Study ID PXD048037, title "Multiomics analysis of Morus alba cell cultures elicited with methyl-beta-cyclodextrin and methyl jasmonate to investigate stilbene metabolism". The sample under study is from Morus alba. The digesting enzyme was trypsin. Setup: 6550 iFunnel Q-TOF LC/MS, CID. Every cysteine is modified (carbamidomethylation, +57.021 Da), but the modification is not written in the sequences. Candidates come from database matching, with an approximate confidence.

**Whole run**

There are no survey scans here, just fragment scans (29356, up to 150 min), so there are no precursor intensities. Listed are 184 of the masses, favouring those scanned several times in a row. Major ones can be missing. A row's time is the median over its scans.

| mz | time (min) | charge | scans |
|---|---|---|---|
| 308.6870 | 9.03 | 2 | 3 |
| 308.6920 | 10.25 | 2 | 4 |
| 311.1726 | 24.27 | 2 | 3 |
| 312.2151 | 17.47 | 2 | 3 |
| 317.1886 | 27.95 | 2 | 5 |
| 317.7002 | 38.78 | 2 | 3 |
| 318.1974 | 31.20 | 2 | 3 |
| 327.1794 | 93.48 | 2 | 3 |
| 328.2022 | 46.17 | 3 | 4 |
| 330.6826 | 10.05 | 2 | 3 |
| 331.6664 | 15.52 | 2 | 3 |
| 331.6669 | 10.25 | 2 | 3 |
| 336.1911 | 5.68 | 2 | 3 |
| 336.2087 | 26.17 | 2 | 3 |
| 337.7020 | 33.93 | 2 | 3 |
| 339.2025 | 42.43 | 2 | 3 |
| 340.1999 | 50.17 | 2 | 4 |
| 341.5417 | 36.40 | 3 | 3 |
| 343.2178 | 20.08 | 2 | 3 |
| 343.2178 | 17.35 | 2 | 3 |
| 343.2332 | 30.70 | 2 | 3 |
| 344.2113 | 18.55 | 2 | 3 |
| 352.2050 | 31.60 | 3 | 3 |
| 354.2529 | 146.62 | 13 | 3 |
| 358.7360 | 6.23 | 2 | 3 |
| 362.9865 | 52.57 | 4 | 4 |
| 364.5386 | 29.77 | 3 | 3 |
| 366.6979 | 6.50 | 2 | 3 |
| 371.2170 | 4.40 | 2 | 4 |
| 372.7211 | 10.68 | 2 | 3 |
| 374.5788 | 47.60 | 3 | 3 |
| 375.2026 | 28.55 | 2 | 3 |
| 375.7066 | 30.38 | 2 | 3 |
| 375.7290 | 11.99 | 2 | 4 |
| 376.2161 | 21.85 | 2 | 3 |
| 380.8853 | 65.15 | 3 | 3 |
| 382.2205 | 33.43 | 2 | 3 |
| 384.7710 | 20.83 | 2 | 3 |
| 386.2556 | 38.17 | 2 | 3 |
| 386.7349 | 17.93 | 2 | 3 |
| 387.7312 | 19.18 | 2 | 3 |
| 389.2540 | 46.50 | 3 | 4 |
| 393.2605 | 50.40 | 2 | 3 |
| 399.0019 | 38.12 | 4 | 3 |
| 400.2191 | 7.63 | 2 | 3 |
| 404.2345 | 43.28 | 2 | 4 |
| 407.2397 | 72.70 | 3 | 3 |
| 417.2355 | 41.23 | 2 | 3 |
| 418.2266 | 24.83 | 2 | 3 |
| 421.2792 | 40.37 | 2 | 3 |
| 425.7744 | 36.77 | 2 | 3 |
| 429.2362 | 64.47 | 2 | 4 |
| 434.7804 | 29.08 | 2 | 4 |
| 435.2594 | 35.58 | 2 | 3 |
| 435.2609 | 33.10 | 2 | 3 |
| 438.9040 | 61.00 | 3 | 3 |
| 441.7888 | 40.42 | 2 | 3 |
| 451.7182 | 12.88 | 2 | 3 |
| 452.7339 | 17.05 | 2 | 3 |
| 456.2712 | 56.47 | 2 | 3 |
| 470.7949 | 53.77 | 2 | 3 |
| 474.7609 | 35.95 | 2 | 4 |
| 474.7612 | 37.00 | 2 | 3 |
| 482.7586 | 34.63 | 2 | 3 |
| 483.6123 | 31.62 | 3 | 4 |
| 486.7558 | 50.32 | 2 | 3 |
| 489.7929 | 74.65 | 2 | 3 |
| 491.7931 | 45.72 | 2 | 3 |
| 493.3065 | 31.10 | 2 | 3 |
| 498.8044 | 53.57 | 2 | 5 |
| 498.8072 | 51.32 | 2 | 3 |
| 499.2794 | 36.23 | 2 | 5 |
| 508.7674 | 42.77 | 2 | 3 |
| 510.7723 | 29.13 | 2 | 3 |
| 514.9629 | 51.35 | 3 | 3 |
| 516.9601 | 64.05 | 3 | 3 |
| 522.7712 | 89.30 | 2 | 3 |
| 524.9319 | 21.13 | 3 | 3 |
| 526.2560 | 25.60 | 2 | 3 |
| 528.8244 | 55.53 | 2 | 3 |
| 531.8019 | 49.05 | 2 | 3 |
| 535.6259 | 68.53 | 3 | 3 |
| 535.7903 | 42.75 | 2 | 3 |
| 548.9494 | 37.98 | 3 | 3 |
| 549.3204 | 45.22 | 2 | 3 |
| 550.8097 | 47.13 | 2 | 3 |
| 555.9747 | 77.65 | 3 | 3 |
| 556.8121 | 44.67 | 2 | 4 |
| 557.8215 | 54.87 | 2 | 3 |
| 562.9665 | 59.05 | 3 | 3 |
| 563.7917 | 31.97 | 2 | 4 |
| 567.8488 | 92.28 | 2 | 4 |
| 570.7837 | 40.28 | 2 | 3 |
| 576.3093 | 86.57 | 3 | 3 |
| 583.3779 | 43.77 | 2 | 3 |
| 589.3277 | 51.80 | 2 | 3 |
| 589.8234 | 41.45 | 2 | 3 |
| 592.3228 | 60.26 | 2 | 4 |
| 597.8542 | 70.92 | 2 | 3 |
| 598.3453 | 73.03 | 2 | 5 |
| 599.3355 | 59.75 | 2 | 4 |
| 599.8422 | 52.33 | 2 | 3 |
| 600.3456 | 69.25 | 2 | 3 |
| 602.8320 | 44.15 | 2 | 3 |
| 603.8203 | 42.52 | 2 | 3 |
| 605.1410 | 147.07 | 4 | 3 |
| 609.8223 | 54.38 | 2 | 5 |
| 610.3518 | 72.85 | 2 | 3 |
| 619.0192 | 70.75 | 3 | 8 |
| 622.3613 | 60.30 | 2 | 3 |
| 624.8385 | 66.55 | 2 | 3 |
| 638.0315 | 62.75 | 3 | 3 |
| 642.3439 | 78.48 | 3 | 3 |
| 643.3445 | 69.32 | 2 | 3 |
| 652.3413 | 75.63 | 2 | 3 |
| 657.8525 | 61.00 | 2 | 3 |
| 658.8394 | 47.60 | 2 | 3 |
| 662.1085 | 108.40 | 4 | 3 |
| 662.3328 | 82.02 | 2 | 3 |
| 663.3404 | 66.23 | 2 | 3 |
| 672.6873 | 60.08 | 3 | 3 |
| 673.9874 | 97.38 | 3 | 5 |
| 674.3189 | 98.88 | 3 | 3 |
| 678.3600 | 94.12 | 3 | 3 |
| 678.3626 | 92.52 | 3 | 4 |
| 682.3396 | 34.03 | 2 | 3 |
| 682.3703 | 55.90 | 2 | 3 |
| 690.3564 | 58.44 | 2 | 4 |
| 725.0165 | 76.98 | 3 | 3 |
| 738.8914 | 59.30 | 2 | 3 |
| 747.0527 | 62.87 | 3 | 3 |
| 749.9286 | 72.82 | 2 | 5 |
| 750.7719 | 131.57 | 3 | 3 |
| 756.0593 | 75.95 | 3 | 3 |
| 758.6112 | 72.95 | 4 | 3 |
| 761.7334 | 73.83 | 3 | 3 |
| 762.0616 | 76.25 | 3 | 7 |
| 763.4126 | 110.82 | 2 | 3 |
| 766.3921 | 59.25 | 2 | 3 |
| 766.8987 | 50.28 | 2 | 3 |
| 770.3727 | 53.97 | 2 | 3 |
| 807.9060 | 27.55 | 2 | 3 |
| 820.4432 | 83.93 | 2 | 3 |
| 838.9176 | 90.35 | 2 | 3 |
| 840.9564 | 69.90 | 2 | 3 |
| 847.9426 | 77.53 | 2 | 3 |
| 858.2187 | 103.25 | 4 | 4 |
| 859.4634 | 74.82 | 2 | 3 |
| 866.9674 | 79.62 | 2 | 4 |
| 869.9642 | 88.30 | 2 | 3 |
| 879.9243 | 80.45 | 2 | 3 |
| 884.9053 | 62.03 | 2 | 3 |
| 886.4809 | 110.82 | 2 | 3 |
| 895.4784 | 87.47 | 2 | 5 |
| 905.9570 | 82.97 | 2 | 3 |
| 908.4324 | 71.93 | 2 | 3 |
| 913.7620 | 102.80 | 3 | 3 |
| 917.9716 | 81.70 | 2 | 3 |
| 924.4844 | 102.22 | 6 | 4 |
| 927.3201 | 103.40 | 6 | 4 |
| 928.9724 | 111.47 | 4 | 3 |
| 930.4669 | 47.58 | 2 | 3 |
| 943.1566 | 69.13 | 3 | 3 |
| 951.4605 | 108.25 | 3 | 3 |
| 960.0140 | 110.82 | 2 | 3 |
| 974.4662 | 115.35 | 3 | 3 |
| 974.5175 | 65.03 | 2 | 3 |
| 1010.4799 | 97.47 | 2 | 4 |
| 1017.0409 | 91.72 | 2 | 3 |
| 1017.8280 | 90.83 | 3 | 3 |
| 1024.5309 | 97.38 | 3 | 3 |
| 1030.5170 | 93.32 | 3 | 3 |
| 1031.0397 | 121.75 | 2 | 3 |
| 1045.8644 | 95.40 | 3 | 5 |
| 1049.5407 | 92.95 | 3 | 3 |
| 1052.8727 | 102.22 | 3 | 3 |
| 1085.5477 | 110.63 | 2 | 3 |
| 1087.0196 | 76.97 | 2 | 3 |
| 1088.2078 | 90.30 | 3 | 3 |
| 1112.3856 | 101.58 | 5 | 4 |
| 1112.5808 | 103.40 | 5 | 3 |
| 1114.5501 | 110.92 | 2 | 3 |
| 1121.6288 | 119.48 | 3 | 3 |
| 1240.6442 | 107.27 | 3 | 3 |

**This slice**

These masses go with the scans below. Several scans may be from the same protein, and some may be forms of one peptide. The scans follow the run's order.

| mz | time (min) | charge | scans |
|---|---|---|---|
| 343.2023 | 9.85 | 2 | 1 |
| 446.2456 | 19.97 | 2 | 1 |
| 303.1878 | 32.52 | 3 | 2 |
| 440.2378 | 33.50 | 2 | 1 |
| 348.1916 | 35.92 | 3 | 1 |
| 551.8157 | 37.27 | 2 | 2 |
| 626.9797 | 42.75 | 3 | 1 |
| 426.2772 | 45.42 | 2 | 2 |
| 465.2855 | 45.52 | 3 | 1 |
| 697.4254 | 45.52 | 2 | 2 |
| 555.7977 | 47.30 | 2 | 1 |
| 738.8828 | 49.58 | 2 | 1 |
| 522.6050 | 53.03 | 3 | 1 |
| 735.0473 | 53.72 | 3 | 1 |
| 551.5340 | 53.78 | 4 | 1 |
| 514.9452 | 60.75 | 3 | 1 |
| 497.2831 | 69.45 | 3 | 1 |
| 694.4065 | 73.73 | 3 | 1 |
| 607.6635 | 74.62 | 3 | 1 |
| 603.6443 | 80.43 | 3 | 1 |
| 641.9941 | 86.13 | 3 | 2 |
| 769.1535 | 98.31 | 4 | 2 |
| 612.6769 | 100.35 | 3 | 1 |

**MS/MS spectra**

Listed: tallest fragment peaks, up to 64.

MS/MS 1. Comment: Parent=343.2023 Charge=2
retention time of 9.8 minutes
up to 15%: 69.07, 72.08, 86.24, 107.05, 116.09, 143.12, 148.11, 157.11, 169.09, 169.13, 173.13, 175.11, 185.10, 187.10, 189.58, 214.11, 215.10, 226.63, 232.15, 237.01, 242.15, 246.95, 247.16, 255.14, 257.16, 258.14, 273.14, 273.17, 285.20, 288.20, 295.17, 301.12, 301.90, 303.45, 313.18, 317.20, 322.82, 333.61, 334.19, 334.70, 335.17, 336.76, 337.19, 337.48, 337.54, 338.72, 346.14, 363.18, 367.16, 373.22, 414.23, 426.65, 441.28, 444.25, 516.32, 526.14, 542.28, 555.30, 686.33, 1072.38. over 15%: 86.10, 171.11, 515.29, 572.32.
Best hit: IGAATPR
Conf.: 99%
Other contenders: nothing close
Peak labels:
- 86.10: imm(L/I)
- 143.12: a2
- 171.11: b2
- 214.11: y4-NH3++
- 242.15: b3
- 255.14: y2-NH3
- 295.17: b4-H2O
- 313.18: b4
- 334.19: prec-H2O++
- 373.22: y3
- 414.23: b5
- 444.25: y4
- 515.29: y5
- 572.32: y6

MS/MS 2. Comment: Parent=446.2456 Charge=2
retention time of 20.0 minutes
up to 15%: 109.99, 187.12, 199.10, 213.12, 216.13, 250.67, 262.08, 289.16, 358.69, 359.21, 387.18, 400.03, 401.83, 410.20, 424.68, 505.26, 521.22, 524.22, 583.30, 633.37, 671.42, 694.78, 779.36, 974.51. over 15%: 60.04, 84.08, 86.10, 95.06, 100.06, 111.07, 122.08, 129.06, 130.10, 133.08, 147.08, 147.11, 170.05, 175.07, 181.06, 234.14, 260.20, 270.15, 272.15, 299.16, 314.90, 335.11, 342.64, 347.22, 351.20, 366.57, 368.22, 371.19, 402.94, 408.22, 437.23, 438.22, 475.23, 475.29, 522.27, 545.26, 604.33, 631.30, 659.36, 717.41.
Best hit: SSLEQISK
Conf.: 99%
Other contenders: nothing close
Peak labels:
- 84.08: imm(K-NH3)
- 86.10: imm(L/I)
- 147.08: a2
- 175.07: b2
- 216.13: y2-H2O
- 234.14: y2
- 270.15: b3-H2O
- 347.22: y3
- 359.21: y6++
- 371.19: internal-LEQ
- 437.23: prec-H2O++
- 475.29: y4
- 545.26: b5
- 604.33: y5
- 717.41: y6

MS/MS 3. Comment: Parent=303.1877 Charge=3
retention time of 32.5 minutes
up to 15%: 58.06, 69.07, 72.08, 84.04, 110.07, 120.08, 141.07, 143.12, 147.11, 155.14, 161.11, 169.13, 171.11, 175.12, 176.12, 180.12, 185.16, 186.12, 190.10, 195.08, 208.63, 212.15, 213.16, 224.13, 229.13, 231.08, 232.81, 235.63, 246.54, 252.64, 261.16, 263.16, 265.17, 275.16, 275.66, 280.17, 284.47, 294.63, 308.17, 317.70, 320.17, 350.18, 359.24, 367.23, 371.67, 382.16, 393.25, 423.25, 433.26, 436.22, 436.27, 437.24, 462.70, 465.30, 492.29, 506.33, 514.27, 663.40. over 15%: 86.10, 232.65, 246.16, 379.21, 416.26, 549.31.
Best hit: LIHGAGIAR
Conf.: 85%
Other contenders: nothing close
Peak labels:
- 86.10: imm(L/I)
- 175.12: y1
- 180.12: y3++
- 208.63: y4++
- 229.13: y2-NH3
- 246.16: y2
- 275.16: b6++
- 308.17: internal-IHG
- 359.24: y3
- 367.23: b8++
- 379.21: internal-IHGA
- 416.26: y4
- 492.29: b5
- 549.31: b6

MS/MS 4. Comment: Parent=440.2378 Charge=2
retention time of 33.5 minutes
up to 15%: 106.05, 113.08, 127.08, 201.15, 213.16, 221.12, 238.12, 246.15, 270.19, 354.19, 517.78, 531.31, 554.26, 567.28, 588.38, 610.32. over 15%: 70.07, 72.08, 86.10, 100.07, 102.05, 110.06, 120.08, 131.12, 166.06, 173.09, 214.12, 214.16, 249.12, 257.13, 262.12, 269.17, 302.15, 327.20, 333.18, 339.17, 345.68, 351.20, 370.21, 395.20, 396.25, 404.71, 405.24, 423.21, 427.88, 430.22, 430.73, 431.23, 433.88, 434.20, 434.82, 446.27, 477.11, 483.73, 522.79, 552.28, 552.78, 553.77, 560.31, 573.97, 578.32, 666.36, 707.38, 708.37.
Best hit: ATFNLSAR
Conf.: 99%
Other contenders: nothing close
Peak labels:
- 86.10: imm(L/I)
- 120.08: imm(F)
- 173.09: b2
- 246.15: y2
- 302.15: b3-H2O
- 333.18: y3
- 345.68: y6-NH3++
- 354.19: y6++
- 404.71: y7++
- 431.23: prec-H2O++
- 434.20: b4
- 446.27: y4
- 560.31: y5
- 707.38: y6

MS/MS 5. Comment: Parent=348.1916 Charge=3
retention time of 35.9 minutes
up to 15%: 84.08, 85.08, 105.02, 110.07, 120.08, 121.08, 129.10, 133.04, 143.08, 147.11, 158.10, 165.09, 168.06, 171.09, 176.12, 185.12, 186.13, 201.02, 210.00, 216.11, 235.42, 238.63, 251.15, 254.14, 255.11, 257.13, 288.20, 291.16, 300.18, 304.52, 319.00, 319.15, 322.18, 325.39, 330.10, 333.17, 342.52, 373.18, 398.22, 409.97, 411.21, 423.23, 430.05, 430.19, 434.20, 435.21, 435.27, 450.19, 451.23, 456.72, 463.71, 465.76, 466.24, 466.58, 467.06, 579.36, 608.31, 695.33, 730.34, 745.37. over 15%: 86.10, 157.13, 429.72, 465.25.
Best hit: LAIHFQEGK
Conf.: 80%
Other contenders: nothing close
Peak labels:
- 86.10: imm(L/I)
- 110.07: imm(H)
- 129.10: y1-H2O
- 147.11: y1
- 157.13: a2
- 185.12: b2
- 251.15: internal-IH
- 322.18: internal-AIH
- 333.17: y3
- 342.52: prec-NH3+++
- 373.18: y6++
- 398.22: internal-IHF
- 411.21: b7-H2O++
- 429.72: y7++
- 435.27: b4
- 456.72: y8-NH3++
- 465.25: y8++
- 608.31: y5
- 745.37: y6

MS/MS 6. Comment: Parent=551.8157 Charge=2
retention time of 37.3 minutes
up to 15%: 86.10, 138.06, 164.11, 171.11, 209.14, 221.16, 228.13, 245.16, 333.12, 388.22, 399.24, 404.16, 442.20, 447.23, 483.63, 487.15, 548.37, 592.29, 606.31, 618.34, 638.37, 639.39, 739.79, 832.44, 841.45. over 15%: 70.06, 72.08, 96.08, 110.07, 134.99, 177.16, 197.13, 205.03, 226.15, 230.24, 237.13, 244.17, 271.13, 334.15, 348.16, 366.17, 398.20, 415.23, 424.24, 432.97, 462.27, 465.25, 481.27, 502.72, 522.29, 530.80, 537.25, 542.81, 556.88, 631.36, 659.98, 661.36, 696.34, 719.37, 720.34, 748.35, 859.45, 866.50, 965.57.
Best hit: HVEVPVPTPK
Conf.: 99%
Other contenders: nothing close
Peak labels:
- 70.06: imm(P)
- 110.07: imm(H)
- 237.13: b2
- 244.17: y2
- 348.16: b3-H2O
- 366.17: b3
- 447.23: b4-H2O
- 465.25: b4
- 542.81: prec-H2O++
- 638.37: y6
- 661.36: b6
- 841.45: b8-H2O
- 866.50: y8
- 965.57: y9

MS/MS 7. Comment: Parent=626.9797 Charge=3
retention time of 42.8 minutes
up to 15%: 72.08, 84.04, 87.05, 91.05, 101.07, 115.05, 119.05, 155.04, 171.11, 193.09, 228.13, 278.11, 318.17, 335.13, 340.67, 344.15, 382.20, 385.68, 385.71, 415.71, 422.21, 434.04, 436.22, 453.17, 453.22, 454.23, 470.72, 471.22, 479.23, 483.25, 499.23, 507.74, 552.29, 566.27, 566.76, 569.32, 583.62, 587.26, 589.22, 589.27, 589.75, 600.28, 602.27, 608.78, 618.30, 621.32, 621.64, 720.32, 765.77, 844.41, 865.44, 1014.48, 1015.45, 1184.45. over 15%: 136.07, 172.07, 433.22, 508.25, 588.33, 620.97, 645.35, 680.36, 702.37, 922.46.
Best hit: LMHAVQYNGYGGGAEALK
Conf.: 99%
Other contenders: nothing close
Peak labels:
- 72.08: imm(V)
- 84.04: imm(E-H2O)
- 87.05: imm(N)
- 101.07: imm(Q)
- 136.07: imm(Y)
- 171.11: internal-AV
- 172.07: internal-NG
- 228.13: internal-VQ
- 278.11: internal-YN
- 335.13: internal-YNG
- 340.67: b6++
- 382.20: b3
- 422.21: b7++
- 433.22: y9++
- 453.22: b4
- 470.72: b8-NH3++
- 479.23: b8++
- 499.23: b9-NH3++
- 507.74: b9++
- 552.29: b5
- 588.33: y6
- 589.27: b10++
- 600.28: y12++
- 608.78: b11-H2O++
- 620.97: prec-H2O+++
- 645.35: y7
- 680.36: b6
- 702.37: y8
- 865.44: y9
- 922.46: y10
- 1014.48: b9

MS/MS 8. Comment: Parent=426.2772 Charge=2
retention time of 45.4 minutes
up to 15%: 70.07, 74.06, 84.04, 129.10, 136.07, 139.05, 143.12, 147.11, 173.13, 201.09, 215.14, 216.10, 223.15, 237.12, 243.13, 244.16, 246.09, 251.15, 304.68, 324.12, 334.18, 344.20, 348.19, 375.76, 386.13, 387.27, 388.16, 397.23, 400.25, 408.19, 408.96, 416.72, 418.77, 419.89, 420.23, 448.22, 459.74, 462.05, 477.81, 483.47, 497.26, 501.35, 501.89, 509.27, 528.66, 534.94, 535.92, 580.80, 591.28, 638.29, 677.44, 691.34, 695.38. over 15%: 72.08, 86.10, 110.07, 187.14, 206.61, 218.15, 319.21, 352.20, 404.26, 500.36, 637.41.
Best hit: TLHILVR
Conf.: 95%
Other contenders: nothing close
Peak labels:
- 72.08: imm(V)
- 74.06: a1
- 86.10: imm(L/I)
- 110.07: imm(H)
- 187.14: a2
- 215.14: b2
- 251.15: internal-LH
- 319.21: y5++
- 334.18: b3-H2O
- 352.20: b3
- 375.76: y6++
- 387.27: y3
- 500.36: y4
- 637.41: y5
- 677.44: b6

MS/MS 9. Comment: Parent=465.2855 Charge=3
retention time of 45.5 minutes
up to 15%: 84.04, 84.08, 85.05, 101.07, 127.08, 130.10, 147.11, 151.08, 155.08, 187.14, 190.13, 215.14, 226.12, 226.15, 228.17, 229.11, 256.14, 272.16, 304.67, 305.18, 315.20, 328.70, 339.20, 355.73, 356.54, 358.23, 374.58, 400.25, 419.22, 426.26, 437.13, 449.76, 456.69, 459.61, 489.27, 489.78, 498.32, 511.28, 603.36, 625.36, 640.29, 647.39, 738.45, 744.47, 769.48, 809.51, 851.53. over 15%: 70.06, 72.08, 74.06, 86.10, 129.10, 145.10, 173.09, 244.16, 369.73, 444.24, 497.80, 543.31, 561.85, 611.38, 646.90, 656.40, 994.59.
Best hit: TAVKPQLLVEAPK
Conf.: 99%
Other contenders: nothing close
Peak labels:
- 70.06: imm(P)
- 72.08: imm(V)
- 74.06: y1++
- 84.04: imm(E-H2O)
- 84.08: imm(K-NH3)
- 86.10: imm(L/I)
- 101.07: imm(Q)
- 129.10: y1-H2O
- 130.10: y1-H2O isotope
- 145.10: a2
- 147.11: y1
- 155.08: b2-H2O
- 173.09: b2
- 228.17: internal-VK
- 244.16: y2
- 272.16: b3
- 304.67: b6-NH3++
- 315.20: y3
- 328.70: y6++
- 339.20: internal-PQL
- 369.73: b7++
- 400.25: b4
- 426.26: b8++
- 444.24: y4
- 459.61: prec-NH3+++
- 497.80: y9++
- 543.31: y5
- 561.85: y10++
- 611.38: y11++
- 625.36: b6
- 646.90: y12++
- 656.40: y6
- 738.45: b7
- 769.48: y7
- 851.53: b8
- 994.59: y9

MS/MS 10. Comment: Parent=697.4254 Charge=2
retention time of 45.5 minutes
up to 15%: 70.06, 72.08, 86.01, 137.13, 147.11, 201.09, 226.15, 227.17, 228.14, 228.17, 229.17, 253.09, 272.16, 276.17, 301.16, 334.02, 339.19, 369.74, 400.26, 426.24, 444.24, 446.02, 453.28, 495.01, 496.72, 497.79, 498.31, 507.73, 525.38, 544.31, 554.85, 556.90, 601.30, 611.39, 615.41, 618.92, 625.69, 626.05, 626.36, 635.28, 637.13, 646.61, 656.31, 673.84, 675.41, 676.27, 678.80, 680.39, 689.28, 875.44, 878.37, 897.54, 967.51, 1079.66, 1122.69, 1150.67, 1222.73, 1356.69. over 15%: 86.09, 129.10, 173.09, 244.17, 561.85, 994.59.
Same neutral mass as scan 9, at another charge and at about the same time. Recurring here: that scan's b7++, y1, y2, y4, y9, y9++, y10++ and y11++.
Best hit: TAVKPQLLVEAPK
Conf.: 99%
Other contenders: nothing close
Peak labels:
- 70.06: imm(P)
- 72.08: imm(V)
- 86.09: imm(L/I)
- 129.10: y1-H2O
- 147.11: y1
- 226.15: y2-H2O
- 244.17: y2
- 272.16: b3
- 369.74: b7++
- 400.26: b4
- 426.24: y4-H2O
- 444.24: y4
- 453.28: internal-VKPQ
- 497.79: y9++
- 561.85: y10++
- 611.39: y11++
- 897.54: y8
- 994.59: y9
- 1079.66: b10
- 1122.69: y10
- 1150.67: b11

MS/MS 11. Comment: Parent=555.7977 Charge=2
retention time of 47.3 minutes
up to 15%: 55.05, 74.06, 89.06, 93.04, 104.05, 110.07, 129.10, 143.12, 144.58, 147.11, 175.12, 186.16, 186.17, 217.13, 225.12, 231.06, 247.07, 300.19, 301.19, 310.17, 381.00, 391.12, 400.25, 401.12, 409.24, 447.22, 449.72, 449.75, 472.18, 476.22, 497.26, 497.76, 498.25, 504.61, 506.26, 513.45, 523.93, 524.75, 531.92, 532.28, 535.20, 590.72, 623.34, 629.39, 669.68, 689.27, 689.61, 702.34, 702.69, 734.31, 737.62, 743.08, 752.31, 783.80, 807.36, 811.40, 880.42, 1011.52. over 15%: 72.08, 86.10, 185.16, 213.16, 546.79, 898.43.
Best hit: VLSGMDVVYK
Conf.: 99%
Other contenders: nothing close
Peak labels:
- 72.08: imm(V)
- 86.10: imm(L/I)
- 104.05: imm(M)
- 129.10: y1-H2O
- 147.11: y1
- 185.16: a2
- 186.17: a2 isotope
- 213.16: b2
- 247.07: internal-MD
- 300.19: b3
- 310.17: y2
- 391.12: internal-SGMD
- 409.24: y3
- 449.72: y8++
- 497.26: y9-H2O++
- 506.26: y9++
- 546.79: prec-H2O++
- 623.34: y5
- 702.34: b7
- 811.40: y7
- 880.42: y8-H2O
- 898.43: y8
- 1011.52: y9

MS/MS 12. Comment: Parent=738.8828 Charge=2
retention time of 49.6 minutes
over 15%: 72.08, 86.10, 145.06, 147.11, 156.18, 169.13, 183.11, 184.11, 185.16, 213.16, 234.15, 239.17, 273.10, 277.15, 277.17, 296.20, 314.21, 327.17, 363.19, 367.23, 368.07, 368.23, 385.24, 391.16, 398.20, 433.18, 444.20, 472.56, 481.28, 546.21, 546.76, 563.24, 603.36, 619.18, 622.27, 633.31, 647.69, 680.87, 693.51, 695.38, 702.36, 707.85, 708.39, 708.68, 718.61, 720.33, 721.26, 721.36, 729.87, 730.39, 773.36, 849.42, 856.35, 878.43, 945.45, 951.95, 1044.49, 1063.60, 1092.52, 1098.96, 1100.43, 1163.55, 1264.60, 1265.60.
Best hit: LVTAFNEPIEESK
Conf.: 99%
Other contenders: nothing close
Peak labels:
- 72.08: imm(V)
- 86.10: imm(L/I)
- 185.16: a2
- 213.16: b2
- 234.15: y2
- 296.20: b3-H2O
- 314.21: b3
- 363.19: y3
- 367.23: b4-H2O
- 385.24: b4
- 391.16: internal-FNE
- 546.76: y9++
- 702.36: y6
- 729.87: prec-H2O++
- 945.45: y8
- 1092.52: y9
- 1163.55: y10
- 1264.60: y11
- 1265.60: y11 isotope

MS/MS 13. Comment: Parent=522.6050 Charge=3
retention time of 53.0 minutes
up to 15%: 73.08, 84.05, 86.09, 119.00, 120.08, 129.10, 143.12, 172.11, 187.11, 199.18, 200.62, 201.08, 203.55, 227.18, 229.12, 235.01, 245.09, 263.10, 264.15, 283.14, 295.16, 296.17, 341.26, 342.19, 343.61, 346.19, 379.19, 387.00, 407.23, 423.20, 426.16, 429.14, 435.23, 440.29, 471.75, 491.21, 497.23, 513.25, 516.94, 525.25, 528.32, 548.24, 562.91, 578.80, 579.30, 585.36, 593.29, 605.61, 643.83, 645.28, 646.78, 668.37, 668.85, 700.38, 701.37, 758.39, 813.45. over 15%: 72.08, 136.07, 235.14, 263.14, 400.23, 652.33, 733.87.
Best hit: VYFDVEIDGKPAGR
Conf.: 99%
Other contenders: nothing close
Peak labels:
- 72.08: imm(V)
- 73.08: imm(V) isotope
- 86.09: imm(L/I)
- 120.08: imm(F)
- 136.07: imm(Y)
- 200.62: y4++
- 229.12: internal-VE
- 235.14: a2
- 263.10: internal-FD
- 263.14: b2
- 400.23: y4
- 407.23: y8++
- 426.16: internal-YFD
- 435.23: y12+++
- 471.75: y9++
- 528.32: y5
- 578.80: y11++
- 579.30: y11++ isotope
- 585.36: y6
- 643.83: y12-NH3++
- 652.33: y12++
- 700.38: y7
- 733.87: y13++
- 813.45: y8

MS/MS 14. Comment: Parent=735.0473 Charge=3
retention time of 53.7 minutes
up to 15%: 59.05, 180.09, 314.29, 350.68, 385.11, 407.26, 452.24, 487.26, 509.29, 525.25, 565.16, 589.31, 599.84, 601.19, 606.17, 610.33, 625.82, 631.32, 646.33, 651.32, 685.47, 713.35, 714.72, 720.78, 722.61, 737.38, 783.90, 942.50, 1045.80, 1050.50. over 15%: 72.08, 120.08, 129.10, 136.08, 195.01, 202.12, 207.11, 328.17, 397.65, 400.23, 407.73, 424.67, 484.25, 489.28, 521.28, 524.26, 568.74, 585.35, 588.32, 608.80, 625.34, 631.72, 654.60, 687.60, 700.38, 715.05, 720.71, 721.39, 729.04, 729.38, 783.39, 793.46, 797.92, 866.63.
Best hit: no peptide assigned

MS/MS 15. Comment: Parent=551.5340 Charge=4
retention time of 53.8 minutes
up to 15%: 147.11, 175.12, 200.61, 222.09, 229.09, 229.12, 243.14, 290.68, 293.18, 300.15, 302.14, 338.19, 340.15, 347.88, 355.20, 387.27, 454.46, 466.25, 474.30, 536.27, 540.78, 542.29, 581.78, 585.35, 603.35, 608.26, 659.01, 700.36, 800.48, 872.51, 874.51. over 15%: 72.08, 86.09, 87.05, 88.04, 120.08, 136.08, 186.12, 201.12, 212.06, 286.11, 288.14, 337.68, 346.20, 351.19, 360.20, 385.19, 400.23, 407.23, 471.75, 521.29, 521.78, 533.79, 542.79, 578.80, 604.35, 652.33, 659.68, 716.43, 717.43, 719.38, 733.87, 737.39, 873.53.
Best hit: unassigned

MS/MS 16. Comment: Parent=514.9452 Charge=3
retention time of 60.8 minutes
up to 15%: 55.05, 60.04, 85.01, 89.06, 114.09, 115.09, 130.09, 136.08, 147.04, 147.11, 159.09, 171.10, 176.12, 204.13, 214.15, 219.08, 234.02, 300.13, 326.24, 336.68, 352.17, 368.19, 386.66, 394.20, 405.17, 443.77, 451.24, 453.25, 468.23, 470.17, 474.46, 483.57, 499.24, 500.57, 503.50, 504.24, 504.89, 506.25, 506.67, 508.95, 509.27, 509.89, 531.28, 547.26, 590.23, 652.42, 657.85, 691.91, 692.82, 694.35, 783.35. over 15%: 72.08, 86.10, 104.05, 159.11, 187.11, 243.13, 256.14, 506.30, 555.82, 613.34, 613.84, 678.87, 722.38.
Best hit: VSMN[+0.9840]VVRPWIANR
Conf.: 70%
Other contenders: nothing close
Peak labels:
- 60.04: imm(S)
- 72.08: imm(V)
- 86.10: imm(L/I)
- 104.05: imm(M)
- 159.09: imm(W)
- 159.11: a2
- 187.11: b2
- 219.08: internal-SM
- 300.13: b3-H2O
- 506.30: y8++
- 508.95: prec-H2O+++
- 509.27: prec-NH3+++
- 555.82: y9++
- 613.34: y10++
- 613.84: y10++ isotope
- 678.87: y11++
- 722.38: y12++

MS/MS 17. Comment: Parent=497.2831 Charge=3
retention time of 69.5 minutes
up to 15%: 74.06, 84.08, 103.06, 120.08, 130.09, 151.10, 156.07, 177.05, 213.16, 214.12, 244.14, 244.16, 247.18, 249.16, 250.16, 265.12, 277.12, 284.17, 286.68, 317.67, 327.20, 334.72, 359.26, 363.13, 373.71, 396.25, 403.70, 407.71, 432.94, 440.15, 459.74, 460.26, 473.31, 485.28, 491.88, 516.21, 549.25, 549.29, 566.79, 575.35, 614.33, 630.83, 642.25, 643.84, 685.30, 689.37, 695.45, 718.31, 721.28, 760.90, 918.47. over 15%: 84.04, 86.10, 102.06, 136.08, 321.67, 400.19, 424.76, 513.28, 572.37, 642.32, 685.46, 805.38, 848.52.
Best hit: RENLEYLVNLVK
Conf.: 99%
Other contenders: nothing close
Peak labels:
- 74.06: y1++
- 84.08: imm(K-NH3)
- 86.10: imm(L/I)
- 102.06: imm(E)
- 103.06: imm(E) isotope
- 130.09: y1-NH3
- 136.08: imm(Y)
- 214.12: internal-VN
- 321.67: b5++
- 334.72: y6-NH3++
- 400.19: b3
- 424.76: y7++
- 459.74: b7++
- 473.31: y4
- 513.28: b4
- 572.37: y5
- 614.33: b10-NH3++
- 642.32: b5
- 685.46: y6
- 805.38: b6
- 848.52: y7
- 918.47: b7

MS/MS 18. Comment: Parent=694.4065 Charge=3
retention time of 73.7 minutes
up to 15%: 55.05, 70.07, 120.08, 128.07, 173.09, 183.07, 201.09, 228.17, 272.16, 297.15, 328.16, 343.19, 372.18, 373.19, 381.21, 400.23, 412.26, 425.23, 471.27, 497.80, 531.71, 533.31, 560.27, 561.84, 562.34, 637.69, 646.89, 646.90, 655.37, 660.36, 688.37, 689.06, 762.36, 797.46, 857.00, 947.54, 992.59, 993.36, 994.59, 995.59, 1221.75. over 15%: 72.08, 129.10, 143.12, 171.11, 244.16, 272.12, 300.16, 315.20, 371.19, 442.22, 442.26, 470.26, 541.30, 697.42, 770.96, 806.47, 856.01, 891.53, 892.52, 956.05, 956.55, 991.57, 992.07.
Compared with scan 10, this peptide measures about 687.36 Da heavier. Recurring here: that scan's y2, y9, y9++ and y10++.
Best hit: VAEAVAFTAVKPQLLVEAPK
Conf.: 99%
Other contenders: nothing close
Peak labels:
- 70.07: imm(P)
- 72.08: imm(V)
- 120.08: imm(F)
- 129.10: y1-H2O
- 143.12: a2
- 171.11: b2
- 173.09: internal-TA
- 201.09: internal-AE
- 244.16: y2
- 272.16: y5++
- 300.16: b3
- 315.20: y3
- 371.19: b4
- 442.26: a5
- 470.26: b5
- 497.80: y9++
- 541.30: b6
- 561.84: y10++
- 646.90: y12++
- 688.37: b7
- 697.42: y13++
- 770.96: y14++
- 797.46: y15-H2O++
- 806.47: y15++
- 856.01: y16++
- 891.53: y17++
- 947.54: y18-NH3++
- 956.05: y18++
- 956.55: y18++ isotope
- 991.57: y19++
- 992.07: y19++ isotope
- 994.59: y9
- 1221.75: y11

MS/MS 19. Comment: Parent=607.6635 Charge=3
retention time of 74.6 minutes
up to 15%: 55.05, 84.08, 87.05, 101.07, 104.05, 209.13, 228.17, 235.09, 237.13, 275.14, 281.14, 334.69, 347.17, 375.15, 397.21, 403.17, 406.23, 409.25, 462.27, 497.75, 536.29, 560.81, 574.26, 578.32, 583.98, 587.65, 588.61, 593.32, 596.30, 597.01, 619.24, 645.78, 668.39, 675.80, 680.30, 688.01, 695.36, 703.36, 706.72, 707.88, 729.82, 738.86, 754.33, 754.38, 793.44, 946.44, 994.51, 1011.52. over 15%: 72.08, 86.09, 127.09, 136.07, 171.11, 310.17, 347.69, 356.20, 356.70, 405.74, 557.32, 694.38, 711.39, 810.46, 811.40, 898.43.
Compared with scan 11, this peptide measures about 710.39 Da heavier. The peaks in common include scan 11's y2, y3, y7, y8 and y9.
Best hit: HVVFGK[+43.0058]VLSGMDVVYK
Conf.: 85%
Other contenders: nothing close
Peak labels:
- 72.08: imm(V)
- 84.08: imm(K-NH3)
- 86.09: imm(L/I)
- 136.07: imm(Y)
- 237.13: b2
- 310.17: y2
- 347.69: b6-NH3++
- 356.20: b6++
- 405.74: b7++
- 409.25: y3
- 497.75: y9-NH3++
- 711.39: b6
- 754.38: y6
- 793.44: b7-NH3
- 810.46: b7
- 811.40: y7
- 898.43: y8
- 1011.52: y9

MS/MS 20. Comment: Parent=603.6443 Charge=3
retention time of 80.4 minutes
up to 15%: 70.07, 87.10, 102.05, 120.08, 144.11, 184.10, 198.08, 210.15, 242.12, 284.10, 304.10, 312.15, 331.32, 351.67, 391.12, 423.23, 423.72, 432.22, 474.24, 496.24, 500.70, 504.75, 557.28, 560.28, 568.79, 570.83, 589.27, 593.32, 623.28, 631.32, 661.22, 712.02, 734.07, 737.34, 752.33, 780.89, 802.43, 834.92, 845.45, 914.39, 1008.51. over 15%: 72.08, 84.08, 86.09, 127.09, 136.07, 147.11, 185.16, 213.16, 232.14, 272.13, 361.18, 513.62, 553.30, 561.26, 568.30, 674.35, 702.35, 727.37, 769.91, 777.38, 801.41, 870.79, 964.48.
Compared with scan 11, the neutral mass is about 698.33 Da heavier. Shared peaks include that scan's b2 and b7. Shifted by that mass: scan 11's y1 to 845.45 (y7 here), y2 to 1008.51 (y8 here).
Best hit: VLSGMDVVYK[+43.0058]IEAEGR
Conf.: 90%
Other contenders: nothing close
Peak labels:
- 72.08: imm(V)
- 86.09: imm(L/I)
- 136.07: imm(Y)
- 185.16: a2
- 213.16: b2
- 232.14: y2
- 272.13: y5-H2O++
- 304.10: internal-GMD
- 361.18: y3
- 391.12: internal-SGMD
- 423.23: y7++
- 432.22: y4
- 496.24: y8-NH3++
- 561.26: y5
- 568.30: b10++
- 674.35: y6
- 702.35: b7
- 780.89: b14-NH3++
- 801.41: b8
- 845.45: y7
- 964.48: b9
- 1008.51: y8

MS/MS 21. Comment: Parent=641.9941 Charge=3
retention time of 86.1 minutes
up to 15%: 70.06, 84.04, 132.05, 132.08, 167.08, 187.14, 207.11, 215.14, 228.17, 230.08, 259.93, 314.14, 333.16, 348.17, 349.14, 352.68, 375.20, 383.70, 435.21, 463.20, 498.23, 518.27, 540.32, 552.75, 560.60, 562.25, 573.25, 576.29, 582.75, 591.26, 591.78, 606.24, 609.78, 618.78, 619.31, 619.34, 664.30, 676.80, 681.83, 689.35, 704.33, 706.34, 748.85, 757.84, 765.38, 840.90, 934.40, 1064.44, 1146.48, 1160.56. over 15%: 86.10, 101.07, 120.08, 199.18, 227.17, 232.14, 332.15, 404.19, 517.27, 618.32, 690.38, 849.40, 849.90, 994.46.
Best hit: IIPSFMLQGGDFTLGDGR
Conf.: 90%
Other contenders: nothing close
Peak labels:
- 70.06: imm(P)
- 86.10: imm(L/I)
- 101.07: imm(Q)
- 120.08: imm(F)
- 187.14: internal-TL-CO
- 199.18: a2
- 215.14: internal-TL
- 227.17: b2
- 230.08: internal-GGD
- 232.14: y2
- 404.19: y4
- 463.20: internal-PSFM
- 517.27: y5
- 540.32: b5-H2O
- 552.75: y11-H2O++
- 609.78: y12-NH3++
- 618.32: y6
- 748.85: y14-NH3++
- 765.38: y7
- 849.40: y16++
- 849.90: y16++ isotope
- 994.46: y10

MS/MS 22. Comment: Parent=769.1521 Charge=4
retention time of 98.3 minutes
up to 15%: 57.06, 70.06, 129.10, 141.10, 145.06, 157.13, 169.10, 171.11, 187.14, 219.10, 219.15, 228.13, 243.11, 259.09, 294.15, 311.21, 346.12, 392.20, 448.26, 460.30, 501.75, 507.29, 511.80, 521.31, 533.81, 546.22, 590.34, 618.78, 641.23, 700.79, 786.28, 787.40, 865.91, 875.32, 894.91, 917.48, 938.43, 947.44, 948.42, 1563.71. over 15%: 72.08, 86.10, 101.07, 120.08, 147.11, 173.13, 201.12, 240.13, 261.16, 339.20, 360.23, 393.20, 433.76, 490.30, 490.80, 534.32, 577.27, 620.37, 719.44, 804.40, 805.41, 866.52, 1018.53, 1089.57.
Best hit: not identified

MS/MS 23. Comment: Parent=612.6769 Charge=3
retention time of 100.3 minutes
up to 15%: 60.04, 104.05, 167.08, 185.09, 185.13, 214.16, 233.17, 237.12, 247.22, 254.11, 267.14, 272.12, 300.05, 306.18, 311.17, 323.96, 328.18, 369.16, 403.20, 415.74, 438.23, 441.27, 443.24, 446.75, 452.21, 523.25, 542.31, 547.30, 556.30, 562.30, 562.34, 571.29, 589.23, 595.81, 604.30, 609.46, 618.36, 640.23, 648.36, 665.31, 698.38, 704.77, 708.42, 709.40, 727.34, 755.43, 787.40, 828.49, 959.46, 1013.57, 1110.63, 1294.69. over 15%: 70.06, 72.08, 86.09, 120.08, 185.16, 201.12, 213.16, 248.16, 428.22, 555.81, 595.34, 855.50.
Best hit: VIDITPSPSAFLTFVTK
Conf.: 99%
Other contenders: nothing close
Peak labels:
- 60.04: imm(S)
- 70.06: imm(P)
- 72.08: imm(V)
- 86.09: imm(L/I)
- 120.08: imm(F)
- 185.16: a2
- 201.12: internal-VT
- 213.16: b2
- 248.16: y2
- 272.12: internal-SPS
- 328.18: b3
- 403.20: internal-PSAF
- 441.27: b4
- 542.31: b5
- 547.30: y10-NH3++
- 555.81: y10++
- 595.34: y5
- 698.38: y13++
- 708.42: y6
- 855.50: y7
- 1013.57: y9
- 1110.63: y10
- 1294.69: y12

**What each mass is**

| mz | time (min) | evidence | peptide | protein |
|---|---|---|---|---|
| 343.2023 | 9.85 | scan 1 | IGAATPR | Polyadenylate-binding protein RBP47C (W9R830) |
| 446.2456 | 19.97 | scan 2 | SSLEQISK | Imidazole glycerol phosphate synthase hisHF (W9R2X5) |
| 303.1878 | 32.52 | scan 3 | LIHGAGIAR | Pentacotripeptide-repeat region of PRORP domain-containing protein (W9T0E2) |
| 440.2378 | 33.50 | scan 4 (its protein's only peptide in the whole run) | ATFNLSAR | Retrovirus-related Pol polyprotein from transposon TNT 1-94 (W9RSS5) (rests on one peptide) |
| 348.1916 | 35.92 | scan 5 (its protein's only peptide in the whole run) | LAIHFQEGK (uncertain) | Chromo domain-containing protein LHP1 (W9RTM2), if the peptide is right (rests on one peptide) |
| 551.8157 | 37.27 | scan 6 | HVEVPVPTPK | a variant or close relative of Putative quinone-oxidoreductase-like protein (W9RLQ1) |
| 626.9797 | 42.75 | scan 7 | LMHAVQYNGYGGGAEALK | Putative quinone-oxidoreductase-like protein (W9RLQ1) |
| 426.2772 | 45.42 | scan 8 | TLHILVR | Pentacotripeptide-repeat region of PRORP domain-containing protein (W9T0E2) |
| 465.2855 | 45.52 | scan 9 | TAVKPQLLVEAPK | VOC domain-containing protein (W9RDZ4) |
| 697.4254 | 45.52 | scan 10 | TAVKPQLLVEAPK | VOC domain-containing protein (W9RDZ4) |
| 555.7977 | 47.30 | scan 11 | VLSGMDVVYK | Peptidyl-prolyl cis-trans isomerase (W9RP45) |
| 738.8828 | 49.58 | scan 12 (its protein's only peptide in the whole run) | LVTAFNEPIEESK | Uncharacterized protein (W9QXW2) (rests on one peptide) |
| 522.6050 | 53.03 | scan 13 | VYFDVEIDGKPAGR | Peptidyl-prolyl cis-trans isomerase (W9RP45) |
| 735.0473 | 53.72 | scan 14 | not assigned | - |
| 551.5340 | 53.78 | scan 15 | not assigned | - |
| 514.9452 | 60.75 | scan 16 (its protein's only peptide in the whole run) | VSMN[+0.9840]VVRPWIANR (uncertain) | Serine/arginine repetitive matrix protein 1 (W9S2F6), if the peptide is right (rests on one peptide) |
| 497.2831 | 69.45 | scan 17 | RENLEYLVNLVK | Putative quinone-oxidoreductase-like protein (W9RLQ1) |
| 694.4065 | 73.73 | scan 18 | VAEAVAFTAVKPQLLVEAPK | VOC domain-containing protein (W9RDZ4) |
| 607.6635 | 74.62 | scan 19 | HVVFGK[+43.0058]VLSGMDVVYK | Peptidyl-prolyl cis-trans isomerase (W9RP45) |
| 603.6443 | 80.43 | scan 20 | VLSGMDVVYK[+43.0058]IEAEGR | Peptidyl-prolyl cis-trans isomerase (W9RP45) |
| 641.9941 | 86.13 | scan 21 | IIPSFMLQGGDFTLGDGR | Peptidyl-prolyl cis-trans isomerase (W9RP45) |
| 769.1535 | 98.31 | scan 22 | not assigned | - |
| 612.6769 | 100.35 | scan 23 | VIDITPSPSAFLTFVTK | Putative quinone-oxidoreductase-like protein (W9RLQ1) |

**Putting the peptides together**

- Scans 3 and 8: 2 peptides of Pentacotripeptide-repeat region of PRORP domain-containing protein (L484_022712, W9T0E2, Morus notabilis). These scans cover residues 119-125 and 297-305 of its 548 residues.
- Scans 6, 7, 17 and 23: 4 peptides of Putative quinone-oxidoreductase-like protein (L484_015814, W9RLQ1, Morus notabilis) or of its close relatives.
- Scans 9, 10 and 18: 2 peptides of VOC domain-containing protein (L484_015849, W9RDZ4, Morus notabilis). These scans cover residues 14-33 of its 164 residues.
- Scans 11, 13, 19, 20 and 21: 5 peptides of Peptidyl-prolyl cis-trans isomerase (L484_022005, W9RP45, Morus notabilis). These scans cover residues 37-50, 94-111 and 164-185 of its 204 residues.